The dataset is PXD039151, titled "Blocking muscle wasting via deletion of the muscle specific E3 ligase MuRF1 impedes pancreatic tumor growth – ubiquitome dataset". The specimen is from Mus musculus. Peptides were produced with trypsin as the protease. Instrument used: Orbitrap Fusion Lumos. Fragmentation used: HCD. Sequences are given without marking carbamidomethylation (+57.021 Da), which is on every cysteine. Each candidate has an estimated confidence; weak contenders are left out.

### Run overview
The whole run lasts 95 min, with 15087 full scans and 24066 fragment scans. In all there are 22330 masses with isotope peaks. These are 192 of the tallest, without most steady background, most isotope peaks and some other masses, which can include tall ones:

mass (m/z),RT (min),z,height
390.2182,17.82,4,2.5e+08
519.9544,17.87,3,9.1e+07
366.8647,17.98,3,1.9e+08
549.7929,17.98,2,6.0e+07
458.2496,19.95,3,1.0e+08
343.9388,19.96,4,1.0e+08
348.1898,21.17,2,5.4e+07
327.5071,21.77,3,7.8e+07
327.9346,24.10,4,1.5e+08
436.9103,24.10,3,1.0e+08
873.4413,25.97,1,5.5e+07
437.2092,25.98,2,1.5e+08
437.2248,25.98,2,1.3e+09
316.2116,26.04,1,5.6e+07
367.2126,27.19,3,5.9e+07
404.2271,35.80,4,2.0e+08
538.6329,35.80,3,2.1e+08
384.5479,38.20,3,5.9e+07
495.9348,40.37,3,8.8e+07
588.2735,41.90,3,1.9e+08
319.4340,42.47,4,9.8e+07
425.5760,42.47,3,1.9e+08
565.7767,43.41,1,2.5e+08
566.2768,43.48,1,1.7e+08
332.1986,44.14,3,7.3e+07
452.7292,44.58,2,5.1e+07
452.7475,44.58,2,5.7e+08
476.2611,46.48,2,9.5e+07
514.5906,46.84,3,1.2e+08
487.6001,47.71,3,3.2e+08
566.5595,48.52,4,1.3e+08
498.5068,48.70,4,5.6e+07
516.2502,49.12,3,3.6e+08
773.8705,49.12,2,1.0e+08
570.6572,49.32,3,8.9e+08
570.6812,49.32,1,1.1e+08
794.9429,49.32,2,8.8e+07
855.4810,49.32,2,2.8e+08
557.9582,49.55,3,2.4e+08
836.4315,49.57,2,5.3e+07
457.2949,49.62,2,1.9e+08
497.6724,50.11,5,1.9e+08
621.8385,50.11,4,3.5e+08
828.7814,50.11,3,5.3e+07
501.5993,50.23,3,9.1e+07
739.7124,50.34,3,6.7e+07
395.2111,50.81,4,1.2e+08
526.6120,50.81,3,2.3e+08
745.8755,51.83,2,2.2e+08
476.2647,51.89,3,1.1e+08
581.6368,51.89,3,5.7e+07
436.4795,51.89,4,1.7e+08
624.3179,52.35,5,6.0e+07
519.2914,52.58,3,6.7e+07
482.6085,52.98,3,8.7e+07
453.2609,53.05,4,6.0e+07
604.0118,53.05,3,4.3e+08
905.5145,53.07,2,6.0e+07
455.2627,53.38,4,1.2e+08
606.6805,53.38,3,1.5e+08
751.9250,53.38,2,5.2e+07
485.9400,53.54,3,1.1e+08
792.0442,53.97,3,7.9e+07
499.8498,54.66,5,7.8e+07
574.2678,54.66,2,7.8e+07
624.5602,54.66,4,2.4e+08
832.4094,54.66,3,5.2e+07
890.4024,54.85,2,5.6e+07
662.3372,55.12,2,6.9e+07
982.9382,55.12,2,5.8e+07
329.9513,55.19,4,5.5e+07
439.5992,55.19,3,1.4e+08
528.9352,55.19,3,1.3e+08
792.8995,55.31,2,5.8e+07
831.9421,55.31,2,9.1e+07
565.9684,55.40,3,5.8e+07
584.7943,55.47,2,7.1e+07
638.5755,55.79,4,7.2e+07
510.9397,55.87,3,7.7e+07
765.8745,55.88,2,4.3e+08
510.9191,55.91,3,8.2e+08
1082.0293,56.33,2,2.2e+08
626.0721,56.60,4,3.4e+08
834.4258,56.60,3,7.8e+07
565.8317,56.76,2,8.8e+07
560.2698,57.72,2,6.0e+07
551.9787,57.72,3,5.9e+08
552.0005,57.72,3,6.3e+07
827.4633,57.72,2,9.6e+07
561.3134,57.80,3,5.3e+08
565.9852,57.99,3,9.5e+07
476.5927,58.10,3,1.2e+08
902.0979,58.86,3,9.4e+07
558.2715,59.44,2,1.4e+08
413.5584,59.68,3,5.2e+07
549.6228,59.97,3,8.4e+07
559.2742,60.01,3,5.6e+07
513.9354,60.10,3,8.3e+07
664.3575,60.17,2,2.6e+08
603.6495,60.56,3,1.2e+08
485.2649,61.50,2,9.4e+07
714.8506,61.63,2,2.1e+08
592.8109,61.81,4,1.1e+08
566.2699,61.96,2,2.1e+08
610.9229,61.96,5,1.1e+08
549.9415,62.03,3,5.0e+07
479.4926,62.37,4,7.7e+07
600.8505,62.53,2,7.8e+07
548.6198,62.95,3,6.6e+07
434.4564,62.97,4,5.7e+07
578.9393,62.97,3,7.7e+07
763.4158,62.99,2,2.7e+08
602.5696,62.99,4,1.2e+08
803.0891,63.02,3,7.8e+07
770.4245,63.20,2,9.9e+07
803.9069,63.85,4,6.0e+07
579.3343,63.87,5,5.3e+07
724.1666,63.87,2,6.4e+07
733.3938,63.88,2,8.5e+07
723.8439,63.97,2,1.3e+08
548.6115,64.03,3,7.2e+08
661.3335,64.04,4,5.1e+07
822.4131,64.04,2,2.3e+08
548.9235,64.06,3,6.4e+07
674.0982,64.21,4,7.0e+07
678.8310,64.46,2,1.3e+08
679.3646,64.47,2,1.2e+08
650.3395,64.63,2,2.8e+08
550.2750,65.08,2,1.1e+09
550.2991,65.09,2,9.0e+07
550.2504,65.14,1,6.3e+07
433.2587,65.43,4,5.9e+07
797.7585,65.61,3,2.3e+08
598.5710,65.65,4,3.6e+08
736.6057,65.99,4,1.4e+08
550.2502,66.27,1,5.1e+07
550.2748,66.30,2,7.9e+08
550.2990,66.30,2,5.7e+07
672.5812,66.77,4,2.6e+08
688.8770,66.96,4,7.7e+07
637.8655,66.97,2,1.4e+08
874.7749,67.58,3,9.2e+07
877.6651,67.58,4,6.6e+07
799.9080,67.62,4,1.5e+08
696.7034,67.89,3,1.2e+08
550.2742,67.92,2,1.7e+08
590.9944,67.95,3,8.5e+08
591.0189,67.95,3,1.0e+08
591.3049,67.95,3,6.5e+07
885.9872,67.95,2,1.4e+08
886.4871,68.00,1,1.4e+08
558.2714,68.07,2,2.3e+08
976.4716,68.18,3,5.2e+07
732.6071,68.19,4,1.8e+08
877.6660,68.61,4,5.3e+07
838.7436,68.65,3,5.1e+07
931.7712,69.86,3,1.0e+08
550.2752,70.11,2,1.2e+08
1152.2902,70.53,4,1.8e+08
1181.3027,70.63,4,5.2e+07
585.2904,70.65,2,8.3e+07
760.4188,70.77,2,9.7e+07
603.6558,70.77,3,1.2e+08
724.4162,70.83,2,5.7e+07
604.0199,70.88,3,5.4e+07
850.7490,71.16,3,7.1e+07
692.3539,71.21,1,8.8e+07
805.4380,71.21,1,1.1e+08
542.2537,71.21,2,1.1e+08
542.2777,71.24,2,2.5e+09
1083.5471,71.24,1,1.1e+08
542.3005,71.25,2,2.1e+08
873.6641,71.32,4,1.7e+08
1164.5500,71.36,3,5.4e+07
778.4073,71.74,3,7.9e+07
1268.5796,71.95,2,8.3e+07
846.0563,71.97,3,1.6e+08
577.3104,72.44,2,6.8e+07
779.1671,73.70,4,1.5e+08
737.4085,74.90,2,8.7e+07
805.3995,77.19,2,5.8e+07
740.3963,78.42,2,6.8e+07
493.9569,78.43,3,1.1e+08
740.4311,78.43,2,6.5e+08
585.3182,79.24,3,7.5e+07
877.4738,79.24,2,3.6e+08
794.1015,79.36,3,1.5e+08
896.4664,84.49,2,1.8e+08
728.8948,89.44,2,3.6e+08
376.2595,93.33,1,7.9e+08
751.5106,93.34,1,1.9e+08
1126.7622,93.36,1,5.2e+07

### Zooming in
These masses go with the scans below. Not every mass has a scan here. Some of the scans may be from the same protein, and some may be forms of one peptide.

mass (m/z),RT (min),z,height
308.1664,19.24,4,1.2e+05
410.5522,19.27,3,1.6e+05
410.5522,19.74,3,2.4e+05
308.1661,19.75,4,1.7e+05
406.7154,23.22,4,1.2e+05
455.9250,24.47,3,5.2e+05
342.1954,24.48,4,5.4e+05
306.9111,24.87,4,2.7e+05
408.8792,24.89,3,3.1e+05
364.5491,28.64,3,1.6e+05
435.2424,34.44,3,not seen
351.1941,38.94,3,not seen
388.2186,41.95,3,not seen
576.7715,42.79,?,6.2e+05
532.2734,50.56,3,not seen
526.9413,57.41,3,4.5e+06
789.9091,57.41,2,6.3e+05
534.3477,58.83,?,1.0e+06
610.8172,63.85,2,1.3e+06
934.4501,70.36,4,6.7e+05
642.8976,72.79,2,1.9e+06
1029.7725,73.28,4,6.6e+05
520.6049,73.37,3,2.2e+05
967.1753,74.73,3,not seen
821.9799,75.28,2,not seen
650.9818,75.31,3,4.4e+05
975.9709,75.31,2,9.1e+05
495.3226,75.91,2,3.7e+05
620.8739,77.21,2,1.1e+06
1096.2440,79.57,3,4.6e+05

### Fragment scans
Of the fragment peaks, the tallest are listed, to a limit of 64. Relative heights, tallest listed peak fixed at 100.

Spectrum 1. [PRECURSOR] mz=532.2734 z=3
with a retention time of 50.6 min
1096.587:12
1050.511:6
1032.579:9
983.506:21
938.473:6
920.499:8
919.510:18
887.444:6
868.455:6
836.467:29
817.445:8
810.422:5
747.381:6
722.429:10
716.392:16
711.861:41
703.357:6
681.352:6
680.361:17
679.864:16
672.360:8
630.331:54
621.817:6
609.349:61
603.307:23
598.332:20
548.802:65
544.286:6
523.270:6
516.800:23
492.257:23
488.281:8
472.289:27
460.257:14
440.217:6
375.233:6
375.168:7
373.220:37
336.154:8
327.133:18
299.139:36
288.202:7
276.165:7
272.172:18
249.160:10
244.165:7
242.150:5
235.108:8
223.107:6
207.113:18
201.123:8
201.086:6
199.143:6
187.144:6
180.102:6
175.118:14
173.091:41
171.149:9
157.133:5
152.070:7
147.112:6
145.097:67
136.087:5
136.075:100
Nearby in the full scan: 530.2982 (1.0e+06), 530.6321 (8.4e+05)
Candidates:
1) TAYYLM[+15.9949]NIHVTPR, probability 99%
Source protein: 6-phosphofructo-2-kinase/fructose-2,6-bisphosphatase 1 (Pfkfb1, P70266)
Peaks accounted for:
  136.075 Imm-Y
  145.097 a2
  548.802 y9²⁺
  609.349 y5
  630.331 y10²⁺
  711.861 y11²⁺
  173.091 b2
  373.220 y3
  299.139 internal YY-CO
  836.467 y7
  472.289 y4
  492.257 y8²⁺
  516.800 y9-CH4SO²⁺
  983.506 y8
  598.332 y10-CH4SO²⁺
  327.133 internal YY
  919.510 y8-CH4SO
  272.172 y2
  207.113 internal AY-CO
  680.361 y11-CH4SO²⁺ iso1
  679.864 y11-CH4SO²⁺
  175.118 y1
  460.257 y8-CH4SO²⁺
  1096.587 y9
  722.429 y6
  336.154 b3
  235.108 internal AY
  201.123 internal VT
  375.168 internal LM[+15.9949]N
  621.817 y10-NH3²⁺
  747.381 y12²⁺
  440.217 internal YYL

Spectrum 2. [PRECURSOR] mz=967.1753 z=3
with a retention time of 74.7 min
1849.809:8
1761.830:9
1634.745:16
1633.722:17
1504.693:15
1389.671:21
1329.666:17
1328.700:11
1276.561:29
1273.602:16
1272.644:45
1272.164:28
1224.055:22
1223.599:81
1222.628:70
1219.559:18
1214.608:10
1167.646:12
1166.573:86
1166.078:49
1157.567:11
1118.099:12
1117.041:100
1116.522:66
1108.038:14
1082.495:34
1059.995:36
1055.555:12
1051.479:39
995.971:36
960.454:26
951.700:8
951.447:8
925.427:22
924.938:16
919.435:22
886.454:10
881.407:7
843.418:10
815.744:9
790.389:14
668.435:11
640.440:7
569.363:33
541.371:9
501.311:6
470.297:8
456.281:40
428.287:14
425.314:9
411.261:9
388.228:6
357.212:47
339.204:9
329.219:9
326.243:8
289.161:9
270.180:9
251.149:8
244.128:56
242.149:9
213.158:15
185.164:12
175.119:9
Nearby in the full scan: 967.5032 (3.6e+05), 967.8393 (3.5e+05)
Candidates:
1) SGVLVLVIQAASKEDLGHYECELVNR, probability 99%
Source protein: Obscurin (Obscn, A2AAJ9)
Peaks accounted for:
  1166.573 y20²⁺ iso1
  1222.628 y21²⁺
  1116.522 y19²⁺
  244.128 b3
  1166.078 y20²⁺
  357.212 b4
  456.281 b5
  1051.479 y18-NH3²⁺
  995.971 y17²⁺
  1059.995 y18²⁺
  1082.495 y8
  569.363 b6
  1276.561 y10
  1272.164 y22²⁺
  960.454 y16²⁺
  919.435 y7
  1389.671 y11
  1219.559 y9
  1633.722 y13
  924.938 y15²⁺
  1504.693 y12
  213.158 internal VL
  428.287 a5
  790.389 y6
  1108.038 y19-NH3²⁺
  185.164 internal VL-CO
  1055.555 b20²⁺
  668.435 b7
  1328.700 y23²⁺
  1157.567 y20-NH3²⁺
  541.371 a6
  289.161 y2
  329.219 a4
  242.149 internal IQ
  425.314 internal VLVL
  1761.830 y14
  270.180 internal GVL
  175.119 y1
  339.204 b4-H2O
  326.243 internal LVL
  951.447 y16-H2O²⁺
  881.407 y14²⁺
  640.440 a7
  501.311 y4
  388.228 y3

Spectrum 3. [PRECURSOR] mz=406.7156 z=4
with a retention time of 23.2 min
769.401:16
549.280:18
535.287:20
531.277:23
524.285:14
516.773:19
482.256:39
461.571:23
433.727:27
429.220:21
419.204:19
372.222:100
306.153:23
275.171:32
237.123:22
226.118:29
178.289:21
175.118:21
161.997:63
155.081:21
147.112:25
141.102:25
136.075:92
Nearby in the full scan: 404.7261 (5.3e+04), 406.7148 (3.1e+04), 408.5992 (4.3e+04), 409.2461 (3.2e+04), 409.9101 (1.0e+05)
Candidates:
1) K[+114.0429]PPSHPPPHYPGAK, probability 99%
Source protein: Dysferlin (Dysf, Q9ESD7)
Peaks accounted for:
  372.222 y4
  136.075 Imm-Y
  482.256 y9²⁺
  275.171 y3
  226.118 internal PGA
  433.727 y8²⁺
  147.112 y1
  155.081 internal PG
  535.287 y5
  419.204 internal PPSH
  769.401 y7
  524.285 b4

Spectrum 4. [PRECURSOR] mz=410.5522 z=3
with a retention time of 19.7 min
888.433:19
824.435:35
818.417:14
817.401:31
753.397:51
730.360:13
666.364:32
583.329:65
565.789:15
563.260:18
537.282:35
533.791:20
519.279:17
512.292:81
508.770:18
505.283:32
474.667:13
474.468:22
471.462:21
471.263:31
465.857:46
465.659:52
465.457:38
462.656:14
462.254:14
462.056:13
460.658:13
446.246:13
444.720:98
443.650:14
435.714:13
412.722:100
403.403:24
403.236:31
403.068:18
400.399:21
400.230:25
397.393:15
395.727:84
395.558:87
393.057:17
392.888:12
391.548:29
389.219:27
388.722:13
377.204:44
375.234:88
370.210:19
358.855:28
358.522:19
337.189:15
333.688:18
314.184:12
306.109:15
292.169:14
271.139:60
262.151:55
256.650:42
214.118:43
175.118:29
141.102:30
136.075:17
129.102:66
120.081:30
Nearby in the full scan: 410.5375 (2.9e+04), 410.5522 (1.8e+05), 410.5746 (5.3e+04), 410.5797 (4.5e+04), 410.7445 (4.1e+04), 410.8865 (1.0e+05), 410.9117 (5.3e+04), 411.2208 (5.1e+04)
Candidates:
1) VK[+114.0429]ASM[+15.9949]AHISR, probability 99%
Source protein: Obscurin (Obscn, A2AAJ9)
Peaks accounted for:
  412.722 y8-CH4SO²⁺
  444.720 y8²⁺
  375.234 y3
  512.292 y4
  583.329 y5
  262.151 y2
  753.397 y7-CH4SO
  256.650 y4²⁺
  824.435 y8-CH4SO
  666.364 y6-CH4SO
  817.401 y7
  175.118 y1
  389.219 parent-CH4SO³⁺
  533.791 y9-CH4SO²⁺
  888.433 y8
  565.789 y9²⁺
  306.109 internal ASM[+15.9949]
  292.169 y5²⁺
  730.360 y6
  435.714 y8-H2O²⁺

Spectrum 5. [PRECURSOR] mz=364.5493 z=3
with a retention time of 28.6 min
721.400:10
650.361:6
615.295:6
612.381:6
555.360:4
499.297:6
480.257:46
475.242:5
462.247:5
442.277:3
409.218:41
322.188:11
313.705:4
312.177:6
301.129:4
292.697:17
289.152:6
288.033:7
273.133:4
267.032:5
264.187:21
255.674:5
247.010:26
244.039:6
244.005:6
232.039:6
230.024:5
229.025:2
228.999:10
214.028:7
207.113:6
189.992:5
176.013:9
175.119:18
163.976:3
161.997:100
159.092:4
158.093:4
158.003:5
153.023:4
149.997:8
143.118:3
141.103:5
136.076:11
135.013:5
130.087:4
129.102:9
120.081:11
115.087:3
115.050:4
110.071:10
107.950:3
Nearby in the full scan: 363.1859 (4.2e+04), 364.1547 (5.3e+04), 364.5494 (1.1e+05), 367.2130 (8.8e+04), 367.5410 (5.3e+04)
Candidates:
1) KK[+114.0429]AGLASFR, probability 65%
2) K[+114.0429]KAGLASFR, probability 30%
These differ only in where the modification sits.
Source protein: Obscurin (Obscn, A2AAJ9)
Peaks accounted for (best match):
  480.257 y4
  409.218 y3
  175.119 y1
  322.188 y2
  120.081 Imm-F
  721.400 y7
  612.381 b5
  650.361 y6
  499.297 b4
  462.247 y4-H2O
  158.093 y1-NH3
  442.277 b3

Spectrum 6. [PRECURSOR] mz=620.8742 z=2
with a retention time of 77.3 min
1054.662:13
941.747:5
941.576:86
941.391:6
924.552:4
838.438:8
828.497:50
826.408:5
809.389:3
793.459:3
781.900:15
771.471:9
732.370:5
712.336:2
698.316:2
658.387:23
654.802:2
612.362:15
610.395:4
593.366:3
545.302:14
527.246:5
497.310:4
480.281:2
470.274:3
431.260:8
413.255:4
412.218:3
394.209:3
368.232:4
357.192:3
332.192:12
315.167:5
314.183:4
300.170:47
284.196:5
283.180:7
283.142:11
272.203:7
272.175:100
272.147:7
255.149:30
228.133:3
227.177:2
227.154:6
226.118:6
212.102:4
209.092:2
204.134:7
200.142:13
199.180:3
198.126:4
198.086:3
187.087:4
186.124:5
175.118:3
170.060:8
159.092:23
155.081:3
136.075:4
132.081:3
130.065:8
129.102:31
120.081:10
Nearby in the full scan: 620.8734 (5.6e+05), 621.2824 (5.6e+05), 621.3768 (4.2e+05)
Candidates:
1) WLLGLLNVQGK, probability 99%
Source protein: Malonyl-CoA decarboxylase, mitochondrial (Mlycd, Q99J39)
Peaks accounted for:
  272.175 a2
  941.576 y9
  828.497 y8
  300.170 b2
  129.102 y1-H2O
  658.387 y6
  159.092 Imm-W
  612.362 parent-NH3²⁺
  545.302 y5
  1054.662 y10
  332.192 y3
  771.471 y7
  431.260 y4
  204.134 y2
  186.124 y2-H2O
  315.167 y3-NH3
  284.196 internal LLG
  413.255 b3
  314.183 y3-H2O
  924.552 y9-NH3
  470.274 b4
  228.133 internal LN
  793.459 b7-NH3
  199.180 internal LL-CO
  227.177 internal LL

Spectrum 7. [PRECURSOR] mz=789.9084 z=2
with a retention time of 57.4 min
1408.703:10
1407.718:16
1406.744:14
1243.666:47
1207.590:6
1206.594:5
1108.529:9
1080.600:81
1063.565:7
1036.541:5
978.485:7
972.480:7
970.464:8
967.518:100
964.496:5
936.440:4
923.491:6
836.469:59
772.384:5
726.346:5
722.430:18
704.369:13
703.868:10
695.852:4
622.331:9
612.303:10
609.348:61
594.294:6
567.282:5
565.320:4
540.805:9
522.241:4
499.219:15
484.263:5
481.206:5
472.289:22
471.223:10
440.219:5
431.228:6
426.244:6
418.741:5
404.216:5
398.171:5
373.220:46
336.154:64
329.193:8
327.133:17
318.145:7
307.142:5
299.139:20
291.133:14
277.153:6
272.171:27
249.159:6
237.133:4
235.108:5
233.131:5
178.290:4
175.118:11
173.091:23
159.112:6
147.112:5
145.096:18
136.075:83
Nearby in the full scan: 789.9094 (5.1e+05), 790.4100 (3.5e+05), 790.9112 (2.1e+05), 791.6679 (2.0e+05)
Against scan 1, this peptide measures about 16.00 Da lighter. The peaks in common include that scan's b3, y1, y2, y3, y4, y5, y6 and y7. Moved by the same mass, divided by the ion's charge: scan 1's y8 to 967.518, y8²⁺ to 484.263, y9 to 1080.600, y9²⁺ to 540.805, y10²⁺ to 622.331.
Candidates:
1) TAYYLMNIHVTPR, probability 99%
Source protein: 6-phosphofructo-2-kinase/fructose-2,6-bisphosphatase 1 (Pfkfb1, P70266)
Peaks accounted for:
  967.518 y8
  136.075 Imm-Y
  1080.600 y9
  336.154 b3
  609.348 y5
  836.469 y7
  1243.666 y10
  373.220 y3
  272.171 y2
  173.091 b2
  472.289 y4
  299.139 internal YY-CO
  145.096 a2
  722.430 y6
  327.133 internal YY
  499.219 b4
  1406.744 y11
  704.369 y11²⁺ iso1
  175.118 y1
  703.868 y11²⁺
  471.223 a4
  612.303 b5
  622.331 y10²⁺
  540.805 y9²⁺
  970.464 b8
  318.145 b3-H2O
  1063.565 y9-NH3
  1207.590 b10 iso1
  249.159 internal YL-CO
  594.294 b5-H2O
  277.153 internal YL
  484.263 y8²⁺
  440.219 internal YYL
  398.171 internal AYY
  481.206 b4-H2O
  418.741 y7²⁺
  1206.594 b10
  235.108 internal AY
  237.133 internal HV
  522.241 internal YLMN

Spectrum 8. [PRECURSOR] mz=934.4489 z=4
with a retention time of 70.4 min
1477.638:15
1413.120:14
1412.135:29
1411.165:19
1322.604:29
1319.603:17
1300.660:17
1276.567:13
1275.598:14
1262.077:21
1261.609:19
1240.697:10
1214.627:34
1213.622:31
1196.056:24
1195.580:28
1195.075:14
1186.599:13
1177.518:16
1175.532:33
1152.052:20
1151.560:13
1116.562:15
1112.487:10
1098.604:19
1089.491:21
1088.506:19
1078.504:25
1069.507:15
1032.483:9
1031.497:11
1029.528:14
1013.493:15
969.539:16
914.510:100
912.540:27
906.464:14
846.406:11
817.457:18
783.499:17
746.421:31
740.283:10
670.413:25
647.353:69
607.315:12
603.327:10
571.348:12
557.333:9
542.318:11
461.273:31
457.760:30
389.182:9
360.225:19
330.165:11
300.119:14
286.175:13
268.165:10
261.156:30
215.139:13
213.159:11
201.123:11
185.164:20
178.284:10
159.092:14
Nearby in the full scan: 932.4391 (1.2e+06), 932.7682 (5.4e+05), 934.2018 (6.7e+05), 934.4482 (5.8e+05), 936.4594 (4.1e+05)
Candidates:
1) LKTVEVLEGESCSFECVLSHESPSDPAVWTVGGK via the M+1 peak, probability 99%
Source protein: Obscurin (Obscn, A2AAJ9)
Peaks accounted for:
  914.510 y9
  647.353 y6
  1214.627 y12 iso1
  746.421 y7
  461.273 y5
  1213.622 y12
  261.156 y3
  457.760 y9²⁺
  912.540 b8
  670.413 b6
  185.164 internal VL-CO
  1098.604 b10
  360.225 y4
  817.457 y8
  1300.660 y13
  783.499 b7
  1013.493 y19²⁺
  1116.562 y11
  1069.507 y20-NH3²⁺
  300.119 internal PSD
  1029.528 y10
  159.092 Imm-W
  286.175 b5²⁺
  571.348 b5
  607.315 y12²⁺
  201.123 internal TV
  213.159 internal VL
  330.165 internal TVE
  268.165 internal PAV
  1032.483 b18-NH3²⁺

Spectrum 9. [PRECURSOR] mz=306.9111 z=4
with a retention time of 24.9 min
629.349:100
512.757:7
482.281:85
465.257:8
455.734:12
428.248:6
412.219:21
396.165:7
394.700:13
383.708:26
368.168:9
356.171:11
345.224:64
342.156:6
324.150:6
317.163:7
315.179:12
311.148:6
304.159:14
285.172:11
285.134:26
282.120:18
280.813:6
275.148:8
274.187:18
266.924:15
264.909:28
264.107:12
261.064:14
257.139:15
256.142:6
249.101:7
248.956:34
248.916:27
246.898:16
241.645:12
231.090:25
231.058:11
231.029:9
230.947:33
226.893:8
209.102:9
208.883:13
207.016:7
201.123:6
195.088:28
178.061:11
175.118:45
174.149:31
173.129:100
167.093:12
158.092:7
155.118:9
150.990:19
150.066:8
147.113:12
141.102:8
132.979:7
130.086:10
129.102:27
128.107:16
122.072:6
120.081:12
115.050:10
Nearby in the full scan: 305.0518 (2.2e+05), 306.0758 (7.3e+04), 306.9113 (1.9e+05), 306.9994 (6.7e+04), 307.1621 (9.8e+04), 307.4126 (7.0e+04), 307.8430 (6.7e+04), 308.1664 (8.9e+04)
Candidates:
1) TVGGSGHFHAVR, probability 99%
Source protein: Obscurin (Obscn, A2AAJ9)
Peaks accounted for:
  173.129 a2
  629.349 y5
  482.281 y4
  345.224 y3
  175.118 y1
  195.088 internal GH
  383.708 y6²⁺
  285.134 internal HF
  412.219 y7²⁺
  282.120 internal SGH
  274.187 y2
  257.139 internal HF-CO
  304.159 y8³⁺
  264.107 internal SGH-H2O
  120.081 Imm-F
  167.093 internal GH-CO
  315.179 y5²⁺
  241.645 y4²⁺
  455.734 y8²⁺
  356.171 internal FHA
  115.050 internal GG
  209.102 internal HA
  465.257 y4-NH3
  275.148 y7³⁺
  512.757 y10²⁺
  158.092 y1-NH3
  256.142 y6³⁺
  342.156 internal GHF
  201.123 b2

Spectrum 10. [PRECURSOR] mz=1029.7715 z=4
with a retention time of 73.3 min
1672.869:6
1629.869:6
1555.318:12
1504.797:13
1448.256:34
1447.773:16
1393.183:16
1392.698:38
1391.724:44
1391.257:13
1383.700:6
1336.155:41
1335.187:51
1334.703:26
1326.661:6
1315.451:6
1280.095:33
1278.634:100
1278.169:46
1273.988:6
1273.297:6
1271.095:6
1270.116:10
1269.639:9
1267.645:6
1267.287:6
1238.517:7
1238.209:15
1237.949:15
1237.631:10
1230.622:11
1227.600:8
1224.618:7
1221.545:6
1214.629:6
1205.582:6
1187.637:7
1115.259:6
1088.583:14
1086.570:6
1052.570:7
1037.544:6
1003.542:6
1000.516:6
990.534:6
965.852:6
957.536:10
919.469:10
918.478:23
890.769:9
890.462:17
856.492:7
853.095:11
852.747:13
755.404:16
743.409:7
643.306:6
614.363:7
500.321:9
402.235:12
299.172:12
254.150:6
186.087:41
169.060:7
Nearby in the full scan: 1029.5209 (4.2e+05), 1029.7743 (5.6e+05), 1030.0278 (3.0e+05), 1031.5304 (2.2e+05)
Candidates: no peptide assigned

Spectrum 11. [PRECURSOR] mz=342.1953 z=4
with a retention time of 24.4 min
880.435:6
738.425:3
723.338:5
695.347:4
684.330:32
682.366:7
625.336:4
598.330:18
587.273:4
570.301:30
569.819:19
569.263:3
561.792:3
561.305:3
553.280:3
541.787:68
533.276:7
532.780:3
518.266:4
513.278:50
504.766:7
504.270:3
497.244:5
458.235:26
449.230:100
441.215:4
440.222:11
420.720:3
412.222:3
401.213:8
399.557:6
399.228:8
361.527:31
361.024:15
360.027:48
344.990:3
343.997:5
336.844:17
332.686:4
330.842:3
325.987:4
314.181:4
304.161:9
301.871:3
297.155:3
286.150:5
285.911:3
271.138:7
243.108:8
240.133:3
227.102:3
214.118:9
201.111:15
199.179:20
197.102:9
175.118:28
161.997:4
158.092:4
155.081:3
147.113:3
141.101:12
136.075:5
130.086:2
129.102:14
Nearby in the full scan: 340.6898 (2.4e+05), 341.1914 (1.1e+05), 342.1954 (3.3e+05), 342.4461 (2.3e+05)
Candidates:
1) ILK[+114.0429]GRPEGPER, probability 99%
Source protein: Obscurin (Obscn, A2AAJ9)
Peaks accounted for:
  449.230 y8²⁺
  684.330 y6
  570.301 y9²⁺
  175.118 y1
  458.235 y4
  199.179 a2
  201.111 y3²⁺
  440.222 y4-H2O
  304.161 y2
  401.213 y3
  880.435 y8-NH3
  286.150 y2-H2O
  587.273 y5
  441.215 y4-NH3
  158.092 y1-NH3
  227.102 internal PE
  420.720 y7²⁺
  569.263 y5-H2O
  155.081 internal GP
  561.792 y9-NH3²⁺

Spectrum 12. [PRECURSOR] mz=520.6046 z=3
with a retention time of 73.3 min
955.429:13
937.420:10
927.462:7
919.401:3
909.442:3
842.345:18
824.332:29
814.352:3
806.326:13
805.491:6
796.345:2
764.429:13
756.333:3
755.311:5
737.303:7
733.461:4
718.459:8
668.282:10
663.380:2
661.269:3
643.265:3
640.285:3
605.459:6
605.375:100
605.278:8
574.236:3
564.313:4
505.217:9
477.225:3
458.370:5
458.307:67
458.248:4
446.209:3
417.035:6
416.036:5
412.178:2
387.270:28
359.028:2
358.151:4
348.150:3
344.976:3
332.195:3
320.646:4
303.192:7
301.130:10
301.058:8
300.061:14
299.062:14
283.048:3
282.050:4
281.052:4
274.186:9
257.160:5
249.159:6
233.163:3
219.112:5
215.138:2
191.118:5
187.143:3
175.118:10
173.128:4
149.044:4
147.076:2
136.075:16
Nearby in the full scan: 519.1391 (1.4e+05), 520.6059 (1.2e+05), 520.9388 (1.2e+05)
Candidates:
1) YHGFYSSLFALVR, probability 99%
Source protein: Ankyrin repeat and SOCS box protein 10 (Asb10, Q91ZT7)
Peaks accounted for:
  605.375 y5
  458.307 y4
  824.332 b7-H2O
  387.270 y3
  842.345 b7
  136.075 Imm-Y
  955.429 b8
  937.420 b8-H2O
  301.130 b2
  668.282 b5
  175.118 y1
  274.186 y2
  505.217 b4
  718.459 y6
  737.303 b6-H2O
  303.192 y5²⁺
  805.491 y7
  191.118 internal FA-CO
  755.311 b6
  219.112 internal FA
  257.160 y2-NH3
  358.151 b3
  814.352 a7
  332.195 internal LFA
  477.225 a4
  640.285 a5

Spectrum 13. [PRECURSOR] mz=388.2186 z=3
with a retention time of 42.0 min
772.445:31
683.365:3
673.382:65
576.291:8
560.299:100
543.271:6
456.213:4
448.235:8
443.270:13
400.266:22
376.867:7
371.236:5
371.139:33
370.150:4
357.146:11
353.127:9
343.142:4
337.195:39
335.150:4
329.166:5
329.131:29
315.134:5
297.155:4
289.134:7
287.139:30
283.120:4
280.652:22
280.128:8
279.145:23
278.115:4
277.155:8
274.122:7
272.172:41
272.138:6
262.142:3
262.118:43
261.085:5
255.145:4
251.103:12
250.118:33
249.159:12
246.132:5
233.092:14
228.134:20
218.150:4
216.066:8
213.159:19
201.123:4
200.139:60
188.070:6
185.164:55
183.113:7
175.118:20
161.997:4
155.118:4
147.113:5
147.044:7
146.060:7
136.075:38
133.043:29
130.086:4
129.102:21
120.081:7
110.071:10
Candidates:
1) NYLVICKPR, probability 99%
Source protein: Obscurin (Obscn, A2AAJ9)
Peaks accounted for:
  560.299 y4
  673.382 y5
  185.164 internal LV-CO
  272.172 y2
  337.195 y5²⁺
  136.075 Imm-Y
  250.118 a2
  772.445 y6
  133.043 Imm-C(cam)
  400.266 y3
  280.652 y4²⁺
  175.118 y1
  213.159 internal LV
  443.270 y7²⁺
  249.159 internal YL-CO
  277.155 internal YL
  289.134 internal CK
  274.122 internal IC
  272.138 y4-NH3²⁺
  543.271 y4-NH3
  261.085 b2-NH3
  255.145 y2-NH3
  278.115 b2

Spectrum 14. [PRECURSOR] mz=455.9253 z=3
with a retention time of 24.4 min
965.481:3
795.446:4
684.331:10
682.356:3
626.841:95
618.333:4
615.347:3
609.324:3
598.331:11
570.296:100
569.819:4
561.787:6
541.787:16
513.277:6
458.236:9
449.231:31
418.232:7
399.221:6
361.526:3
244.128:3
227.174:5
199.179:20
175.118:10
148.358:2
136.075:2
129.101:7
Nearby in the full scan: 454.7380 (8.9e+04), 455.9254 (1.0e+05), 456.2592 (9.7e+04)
The same neutral mass as scan 11, at another charge and at about the same time. The peaks in common include scan 11's y1, y4, y6, y8²⁺ and y9²⁺.
Candidates:
1) ILK[+114.0429]GRPEGPER, probability 99%
Source protein: Obscurin (Obscn, A2AAJ9)
Peaks accounted for:
  570.296 y9²⁺
  626.841 y10²⁺
  449.231 y8²⁺
  199.179 a2
  684.331 y6
  175.118 y1
  458.236 y4
  418.232 y10³⁺
  561.787 y9-NH3²⁺
  227.174 b2
  618.333 y10-NH3²⁺

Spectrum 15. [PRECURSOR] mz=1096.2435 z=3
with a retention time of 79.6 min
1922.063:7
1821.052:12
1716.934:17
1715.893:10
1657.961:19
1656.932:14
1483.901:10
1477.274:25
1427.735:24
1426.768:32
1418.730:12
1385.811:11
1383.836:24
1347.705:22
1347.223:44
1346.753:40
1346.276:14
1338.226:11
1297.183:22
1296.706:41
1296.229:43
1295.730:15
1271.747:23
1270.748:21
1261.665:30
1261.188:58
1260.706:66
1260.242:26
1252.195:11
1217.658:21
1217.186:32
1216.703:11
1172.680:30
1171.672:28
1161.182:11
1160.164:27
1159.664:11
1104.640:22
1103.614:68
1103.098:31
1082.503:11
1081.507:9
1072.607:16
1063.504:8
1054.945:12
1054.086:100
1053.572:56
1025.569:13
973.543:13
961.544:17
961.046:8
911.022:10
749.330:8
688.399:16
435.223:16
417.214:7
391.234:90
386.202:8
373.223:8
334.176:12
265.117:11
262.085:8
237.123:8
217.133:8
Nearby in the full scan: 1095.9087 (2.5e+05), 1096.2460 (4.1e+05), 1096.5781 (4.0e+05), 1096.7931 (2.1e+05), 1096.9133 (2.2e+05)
Candidates: unknown

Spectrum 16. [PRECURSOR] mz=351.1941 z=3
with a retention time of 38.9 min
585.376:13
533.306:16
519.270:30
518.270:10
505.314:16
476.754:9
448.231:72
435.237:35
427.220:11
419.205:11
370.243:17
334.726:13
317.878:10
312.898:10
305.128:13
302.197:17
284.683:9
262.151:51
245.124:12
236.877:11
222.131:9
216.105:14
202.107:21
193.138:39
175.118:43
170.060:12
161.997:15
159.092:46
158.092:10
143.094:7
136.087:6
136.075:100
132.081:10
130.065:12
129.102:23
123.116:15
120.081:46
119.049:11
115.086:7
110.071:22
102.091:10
Candidates:
1) KLGAYAWSR, probability 99%
Source protein: Obscurin (Obscn, A2AAJ9)
Peaks accounted for:
  136.075 Imm-Y
  448.231 y3
  262.151 y2
  159.092 Imm-W
  175.118 y1
  519.270 y4
  370.243 b4
  533.306 b5
  505.314 a5
  216.105 y3-NH3²⁺
  245.124 y2-NH3
  158.092 y1-NH3

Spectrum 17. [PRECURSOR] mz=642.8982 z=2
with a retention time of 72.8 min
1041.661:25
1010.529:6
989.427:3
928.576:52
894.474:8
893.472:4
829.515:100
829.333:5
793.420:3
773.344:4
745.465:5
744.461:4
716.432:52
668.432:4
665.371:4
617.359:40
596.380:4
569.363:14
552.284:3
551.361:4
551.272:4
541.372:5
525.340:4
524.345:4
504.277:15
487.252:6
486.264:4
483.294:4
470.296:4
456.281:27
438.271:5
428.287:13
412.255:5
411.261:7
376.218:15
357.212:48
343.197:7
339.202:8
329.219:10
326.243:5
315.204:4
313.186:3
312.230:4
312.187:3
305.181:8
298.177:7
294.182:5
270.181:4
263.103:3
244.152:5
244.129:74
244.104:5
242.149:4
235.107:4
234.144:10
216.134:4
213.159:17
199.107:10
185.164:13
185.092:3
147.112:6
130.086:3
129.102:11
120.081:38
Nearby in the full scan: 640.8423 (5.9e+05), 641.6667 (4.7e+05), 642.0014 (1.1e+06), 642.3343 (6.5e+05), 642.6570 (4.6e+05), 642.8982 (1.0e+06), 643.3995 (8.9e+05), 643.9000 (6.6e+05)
Compared with scan 2, this peptide measures about 1614.72 Da lighter. Shared peaks include scan 2's b3, b4, b5, b6 and b7. Shifted by that mass: that scan's y14 to 147.112 (y1 here).
Candidates:
1) SGVLVLVIQAASK, probability 99%
Source protein: Obscurin (Obscn, A2AAJ9)
Peaks accounted for:
  829.515 y8
  244.129 b3
  716.432 y7
  928.576 y9
  357.212 b4
  617.359 y6
  456.281 b5
  1041.661 y10
  213.159 internal VL
  376.218 y4
  504.277 y5
  569.363 b6
  428.287 a5
  185.164 internal VL-CO
  129.102 y1-H2O
  329.219 a4
  234.144 y2
  339.202 b4-H2O
  305.181 y3
  487.252 y5-NH3
  147.112 y1
  412.255 internal VIQA
  326.243 internal LVL
  438.271 b5-H2O
  541.372 a6
  216.134 a3
  270.181 internal GVL
  668.432 b7
  242.149 internal IQ
  486.264 y5-H2O
  313.186 internal IQA
  130.086 y1-NH3

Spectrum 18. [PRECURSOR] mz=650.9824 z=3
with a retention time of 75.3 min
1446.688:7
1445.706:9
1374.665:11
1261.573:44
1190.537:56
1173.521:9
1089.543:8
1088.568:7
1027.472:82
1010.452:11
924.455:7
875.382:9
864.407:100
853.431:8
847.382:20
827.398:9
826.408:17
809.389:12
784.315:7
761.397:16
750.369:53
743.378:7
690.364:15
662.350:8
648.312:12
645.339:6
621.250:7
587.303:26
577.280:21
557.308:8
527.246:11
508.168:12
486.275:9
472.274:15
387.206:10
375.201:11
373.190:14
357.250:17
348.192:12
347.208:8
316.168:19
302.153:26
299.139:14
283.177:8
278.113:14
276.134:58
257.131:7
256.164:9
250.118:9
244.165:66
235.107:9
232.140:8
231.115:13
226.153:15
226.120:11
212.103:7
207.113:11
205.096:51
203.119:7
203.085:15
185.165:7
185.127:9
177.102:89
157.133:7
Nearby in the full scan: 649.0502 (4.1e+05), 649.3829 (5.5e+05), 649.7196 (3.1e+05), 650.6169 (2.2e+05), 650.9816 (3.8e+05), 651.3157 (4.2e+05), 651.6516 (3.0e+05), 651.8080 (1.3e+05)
Candidates:
1) GFAVMALAYYNYDDLPK, probability 99%
Source protein: Acyl-coenzyme A thioesterase 1 (Acot1, O55137) (or a close relative)
Peaks accounted for:
  864.407 y7
  177.102 a2
  1027.472 y8
  244.165 y2
  276.134 b3
  1190.537 y9
  750.369 y6
  205.096 b2
  1261.573 y10
  302.153 internal AVM
  587.303 y5
  577.280 b6
  847.382 y7-NH3
  316.168 internal MAL
  357.250 y3
  761.397 b8
  472.274 y4
  203.085 internal MA
  690.364 b7
  226.153 y2-H2O
  373.190 internal AVMA
  278.113 internal YN
  231.115 internal VM
  508.168 internal NYDD
  348.192 internal LAY
  375.201 b4
  1010.452 y8-NH3
  207.113 internal AY-CO
  1374.665 y11
  387.206 internal MALA
  1173.521 y9-NH3
  185.127 internal AL
  250.118 internal YN-CO
  235.107 internal AY
  1445.706 y12
  256.164 internal ALA
  347.208 a4
  157.133 internal AL-CO
  924.455 b9
  203.119 internal VM-CO

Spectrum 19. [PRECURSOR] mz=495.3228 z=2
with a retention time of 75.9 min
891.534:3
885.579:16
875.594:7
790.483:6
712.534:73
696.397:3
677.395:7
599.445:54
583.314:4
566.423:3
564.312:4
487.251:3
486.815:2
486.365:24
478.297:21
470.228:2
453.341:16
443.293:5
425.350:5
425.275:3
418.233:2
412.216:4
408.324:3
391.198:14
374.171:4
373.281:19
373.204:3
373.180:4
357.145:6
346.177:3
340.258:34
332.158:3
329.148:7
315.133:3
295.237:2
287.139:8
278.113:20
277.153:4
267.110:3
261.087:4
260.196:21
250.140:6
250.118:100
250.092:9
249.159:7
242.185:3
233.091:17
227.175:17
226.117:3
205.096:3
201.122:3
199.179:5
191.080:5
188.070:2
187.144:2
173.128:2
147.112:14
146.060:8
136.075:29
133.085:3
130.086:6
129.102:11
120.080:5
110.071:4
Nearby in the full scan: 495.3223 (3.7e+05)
Candidates:
1) NYLLLLLK, probability 99%
Source protein: Alpha-protein kinase 3 (Alpk3, Q924C5)
Peaks accounted for:
  250.118 a2
  712.534 y6
  599.445 y5
  340.258 internal LLL
  136.075 Imm-Y
  486.365 y4
  260.196 y2
  278.113 b2
  373.281 y3
  227.175 internal LL
  453.341 internal LLLL
  391.198 b3
  147.112 y1
  129.102 y1-H2O
  875.594 y7
  249.159 internal YL-CO
  130.086 y1-NH3
  199.179 internal LL-CO
  261.087 b2-NH3
  373.180 b3-H2O
  277.153 internal YL
  374.171 b3-NH3
  242.185 y2-H2O
  487.251 b4-NH3
  486.815 parent-NH3²⁺

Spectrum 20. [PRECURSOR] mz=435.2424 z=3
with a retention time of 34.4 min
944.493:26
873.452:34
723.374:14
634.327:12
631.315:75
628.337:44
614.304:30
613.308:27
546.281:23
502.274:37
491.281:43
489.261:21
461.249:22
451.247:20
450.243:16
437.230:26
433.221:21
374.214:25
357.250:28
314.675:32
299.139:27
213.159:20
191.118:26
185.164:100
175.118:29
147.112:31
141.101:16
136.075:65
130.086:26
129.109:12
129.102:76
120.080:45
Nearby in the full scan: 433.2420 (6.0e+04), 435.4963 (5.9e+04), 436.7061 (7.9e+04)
Candidates:
1) LVFAK[+114.0429]EQQAR, probability 99%
Source protein: Obscurin (Obscn, A2AAJ9)
Peaks accounted for:
  185.164 a2
  631.315 y5
  120.080 Imm-F
  502.274 y4
  873.452 y6
  175.118 y1
  613.308 y5-H2O
  437.230 y6²⁺
  944.493 y7
  374.214 y3
  546.281 y8²⁺
  461.249 internal FAK[+114.0429]
  213.159 b2

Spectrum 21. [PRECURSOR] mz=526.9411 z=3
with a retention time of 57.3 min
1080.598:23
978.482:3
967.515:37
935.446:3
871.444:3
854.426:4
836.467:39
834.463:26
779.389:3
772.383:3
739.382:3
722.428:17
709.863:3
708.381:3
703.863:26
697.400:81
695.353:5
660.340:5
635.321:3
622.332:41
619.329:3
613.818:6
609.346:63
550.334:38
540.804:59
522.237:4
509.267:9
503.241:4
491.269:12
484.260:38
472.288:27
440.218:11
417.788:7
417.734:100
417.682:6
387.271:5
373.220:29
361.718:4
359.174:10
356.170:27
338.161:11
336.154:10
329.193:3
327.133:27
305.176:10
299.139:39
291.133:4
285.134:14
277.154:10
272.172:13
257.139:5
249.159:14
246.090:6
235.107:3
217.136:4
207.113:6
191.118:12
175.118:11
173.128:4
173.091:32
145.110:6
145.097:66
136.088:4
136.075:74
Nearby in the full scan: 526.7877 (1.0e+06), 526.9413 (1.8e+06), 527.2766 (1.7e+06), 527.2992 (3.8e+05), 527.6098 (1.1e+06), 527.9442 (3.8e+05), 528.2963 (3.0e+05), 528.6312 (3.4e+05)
Same neutral mass as scan 7, at another charge and at about the same time. Recurring here: that scan's y6, y7, y8, y8²⁺, y9, y9²⁺, y10²⁺ and y11²⁺.
Candidates:
1) TAYYLMNIHVTPR, probability 99%
Source protein: 6-phosphofructo-2-kinase/fructose-2,6-bisphosphatase 1 (Pfkfb1, P70266)
Peaks accounted for:
  136.075 Imm-Y
  145.097 a2
  609.346 y5
  540.804 y9²⁺
  622.332 y10²⁺
  836.467 y7
  299.139 internal YY-CO
  484.260 y8²⁺
  967.515 y8
  173.091 b2
  373.220 y3
  472.288 y4
  327.133 internal YY
  703.863 y11²⁺
  1080.598 y9
  722.428 y6
  249.159 internal YL-CO
  272.172 y2
  175.118 y1
  440.218 internal YYL
  277.154 internal YL
  359.174 internal LMN
  305.176 y5²⁺
  336.154 b3
  246.090 internal MN
  207.113 internal AY-CO
  613.818 y10-NH3²⁺
  695.353 y11-NH3²⁺
  522.237 internal YLMN
  361.718 y6²⁺
  739.382 y12²⁺
  235.107 internal AY
Looks chimeric with: AFHFYLVR (2+), giving b3 356.170, y3 387.271, b4 503.241, y4 550.334, y5 697.400, b6 779.389, y6 834.463

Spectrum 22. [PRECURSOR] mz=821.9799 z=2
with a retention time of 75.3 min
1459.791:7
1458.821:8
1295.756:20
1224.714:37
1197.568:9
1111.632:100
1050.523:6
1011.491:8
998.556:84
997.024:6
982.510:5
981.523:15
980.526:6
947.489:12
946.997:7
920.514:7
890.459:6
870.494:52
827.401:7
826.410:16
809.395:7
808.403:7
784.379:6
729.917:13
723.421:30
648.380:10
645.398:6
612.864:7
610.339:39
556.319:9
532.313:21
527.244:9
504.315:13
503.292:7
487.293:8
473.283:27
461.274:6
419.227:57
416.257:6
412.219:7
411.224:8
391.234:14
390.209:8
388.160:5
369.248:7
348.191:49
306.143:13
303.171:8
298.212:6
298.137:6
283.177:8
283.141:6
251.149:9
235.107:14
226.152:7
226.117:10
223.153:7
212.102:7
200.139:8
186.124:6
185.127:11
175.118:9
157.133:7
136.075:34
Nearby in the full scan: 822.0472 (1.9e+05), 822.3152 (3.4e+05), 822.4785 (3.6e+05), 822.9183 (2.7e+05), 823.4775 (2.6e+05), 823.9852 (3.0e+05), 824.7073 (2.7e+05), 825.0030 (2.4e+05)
Candidates:
1) LAYAIIQFLHGQLR, probability 90%
Source protein: Small glutamine-rich tetratricopeptide repeat-containing protein alpha (Sgta, Q8BJU0)
Peaks accounted for:
  1111.632 y9
  998.556 y8
  419.227 b4
  870.494 y7
  348.191 b3
  610.339 y5
  1224.714 y10
  136.075 Imm-Y
  723.421 y6
  473.283 y4
  532.313 b5
  1295.756 y11
  981.523 y8-NH3
  235.107 internal AY
  391.234 a4
  729.917 y12²⁺
  306.143 internal AYA
  504.315 a5
  185.127 b2
  648.380 y11²⁺
  175.118 y1
  251.149 internal LH
  556.319 y9²⁺
  1458.821 y12
  612.864 y10²⁺
  920.514 b8
  223.153 internal LH-CO
  157.133 a2
  645.398 b6
  416.257 y3
  298.212 internal AII
  461.274 internal YAII

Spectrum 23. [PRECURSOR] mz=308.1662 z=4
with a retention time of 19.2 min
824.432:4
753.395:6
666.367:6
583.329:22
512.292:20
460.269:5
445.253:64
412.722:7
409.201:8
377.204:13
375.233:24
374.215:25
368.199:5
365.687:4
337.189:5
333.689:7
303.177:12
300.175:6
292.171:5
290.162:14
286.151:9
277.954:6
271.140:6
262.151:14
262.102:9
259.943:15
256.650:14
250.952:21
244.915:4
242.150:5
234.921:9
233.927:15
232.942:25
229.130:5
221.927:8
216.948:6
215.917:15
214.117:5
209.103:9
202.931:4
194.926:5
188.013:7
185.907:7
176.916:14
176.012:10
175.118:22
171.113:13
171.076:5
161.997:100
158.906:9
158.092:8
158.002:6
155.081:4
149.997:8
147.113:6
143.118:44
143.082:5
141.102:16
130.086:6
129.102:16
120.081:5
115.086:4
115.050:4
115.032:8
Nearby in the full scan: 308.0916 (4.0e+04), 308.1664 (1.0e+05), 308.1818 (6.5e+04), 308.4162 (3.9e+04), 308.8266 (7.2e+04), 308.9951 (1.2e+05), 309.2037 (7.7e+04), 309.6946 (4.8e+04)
The same neutral mass as scan 4, in a different charge state and at about the same time. The peaks in common include that scan's y1, y2, y3, y4, y4²⁺, y5 and y5²⁺.
Candidates:
1) VK[+114.0429]ASM[+15.9949]AHISR, probability 99%
Source protein: Obscurin (Obscn, A2AAJ9)
Peaks accounted for:
  375.233 y3
  583.329 y5
  175.118 y1
  512.292 y4
  256.650 y4²⁺
  262.151 y2
  377.204 y7-CH4SO²⁺
  409.201 y7²⁺
  158.092 y1-NH3
  333.689 y6-CH4SO²⁺
  753.395 y7-CH4SO
  666.367 y6-CH4SO
  292.171 y5²⁺
  824.432 y8-CH4SO
  365.687 y6²⁺

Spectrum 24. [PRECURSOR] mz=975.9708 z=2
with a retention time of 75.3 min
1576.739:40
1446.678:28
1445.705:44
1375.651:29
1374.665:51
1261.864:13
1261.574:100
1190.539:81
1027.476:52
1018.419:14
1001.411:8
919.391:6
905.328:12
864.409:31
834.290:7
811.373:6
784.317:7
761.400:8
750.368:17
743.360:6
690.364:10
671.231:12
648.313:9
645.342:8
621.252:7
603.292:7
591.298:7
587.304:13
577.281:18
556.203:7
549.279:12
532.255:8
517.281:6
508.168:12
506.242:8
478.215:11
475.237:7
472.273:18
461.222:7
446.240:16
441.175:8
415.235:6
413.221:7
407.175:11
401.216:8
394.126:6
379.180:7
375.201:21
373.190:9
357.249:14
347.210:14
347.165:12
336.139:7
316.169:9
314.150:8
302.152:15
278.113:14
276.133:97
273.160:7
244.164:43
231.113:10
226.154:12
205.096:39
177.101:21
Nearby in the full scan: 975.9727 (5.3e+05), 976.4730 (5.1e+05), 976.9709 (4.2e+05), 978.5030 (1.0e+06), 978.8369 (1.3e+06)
The same neutral mass as scan 18, at another charge and at about the same time. Shared peaks include scan 18's y5, y6, y7, y8, y9, y10, y11 and y12.
Candidates:
1) GFAVMALAYYNYDDLPK, probability 99%
Source protein: Acyl-coenzyme A thioesterase 1 (Acot1, O55137) (or a close relative)
Peaks accounted for:
  1261.574 y10
  276.133 b3
  1190.539 y9
  1027.476 y8
  1374.665 y11
  1445.705 y12
  244.164 y2
  1576.739 y13
  205.096 b2
  864.409 y7
  177.101 a2
  375.201 b4
  577.281 b6
  472.273 y4
  750.368 y6
  302.152 internal AVM
  347.210 a4
  278.113 internal YN
  357.249 y3
  587.304 y5
  508.168 internal NYDD
  226.154 y2-H2O
  690.364 b7
  373.190 internal AVMA
  316.169 internal MAL
  506.242 b5
  441.175 internal YYN
  761.400 b8
  556.203 internal YNYD
  415.235 internal VMAL
  394.126 internal YDD

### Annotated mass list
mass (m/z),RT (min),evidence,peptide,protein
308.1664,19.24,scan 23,VK[+114.0429]ASM[+15.9949]AHISR,Obscn
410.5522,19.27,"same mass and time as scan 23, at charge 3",VK[+114.0429]ASM[+15.9949]AHISR,Obscn
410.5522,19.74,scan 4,VK[+114.0429]ASM[+15.9949]AHISR,Obscn
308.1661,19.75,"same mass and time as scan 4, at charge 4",VK[+114.0429]ASM[+15.9949]AHISR,Obscn
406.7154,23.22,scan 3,K[+114.0429]PPSHPPPHYPGAK,Dysf
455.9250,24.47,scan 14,ILK[+114.0429]GRPEGPER,Obscn
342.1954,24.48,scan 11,ILK[+114.0429]GRPEGPER,Obscn
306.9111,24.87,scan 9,TVGGSGHFHAVR,Obscn
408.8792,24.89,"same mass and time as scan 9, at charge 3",TVGGSGHFHAVR,Obscn
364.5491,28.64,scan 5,KK[+114.0429]AGLASFR (site uncertain),Obscn
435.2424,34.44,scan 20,LVFAK[+114.0429]EQQAR,Obscn
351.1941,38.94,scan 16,KLGAYAWSR,Obscn
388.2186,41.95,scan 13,NYLVICKPR,Obscn
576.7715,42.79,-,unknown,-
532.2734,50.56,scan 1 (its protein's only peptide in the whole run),TAYYLM[+15.9949]NIHVTPR,Pfkfb1 (rests on one peptide)
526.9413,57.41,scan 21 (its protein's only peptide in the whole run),TAYYLMNIHVTPR,Pfkfb1 (rests on one peptide)
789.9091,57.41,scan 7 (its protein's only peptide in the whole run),TAYYLMNIHVTPR,Pfkfb1 (rests on one peptide)
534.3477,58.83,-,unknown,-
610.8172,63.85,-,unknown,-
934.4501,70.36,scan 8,LKTVEVLEGESCSFECVLSHESPSDPAVWTVGGK via the M+1 peak,Obscn
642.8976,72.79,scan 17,SGVLVLVIQAASK,Obscn
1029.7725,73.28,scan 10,unknown,-
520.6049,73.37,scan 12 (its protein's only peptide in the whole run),YHGFYSSLFALVR,Asb10 (rests on one peptide)
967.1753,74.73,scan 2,SGVLVLVIQAASKEDLGHYECELVNR,Obscn
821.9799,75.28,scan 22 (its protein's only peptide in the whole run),LAYAIIQFLHGQLR,Sgta (rests on one peptide)
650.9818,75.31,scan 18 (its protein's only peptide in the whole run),GFAVMALAYYNYDDLPK,Acot1 (or a close relative) (rests on one peptide)
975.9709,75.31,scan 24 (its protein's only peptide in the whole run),GFAVMALAYYNYDDLPK,Acot1 (or a close relative) (rests on one peptide)
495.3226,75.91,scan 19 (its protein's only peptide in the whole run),NYLLLLLK,Alpk3 (rests on one peptide)
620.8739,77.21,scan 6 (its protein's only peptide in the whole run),WLLGLLNVQGK,Mlycd (rests on one peptide)
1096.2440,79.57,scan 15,unknown,-

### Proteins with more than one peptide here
- Scans 2, 4, 5, 8, 9, 11, 13, 14, 16, 17, 20 and 23: 10 peptides of Obscurin (Obscn, A2AAJ9). These scans cover residues 552-560, 1137-1146, 3174-3219, 6876-6884, 7111-7136, 8341-8361 and 8367-8375 of its 8886 residues.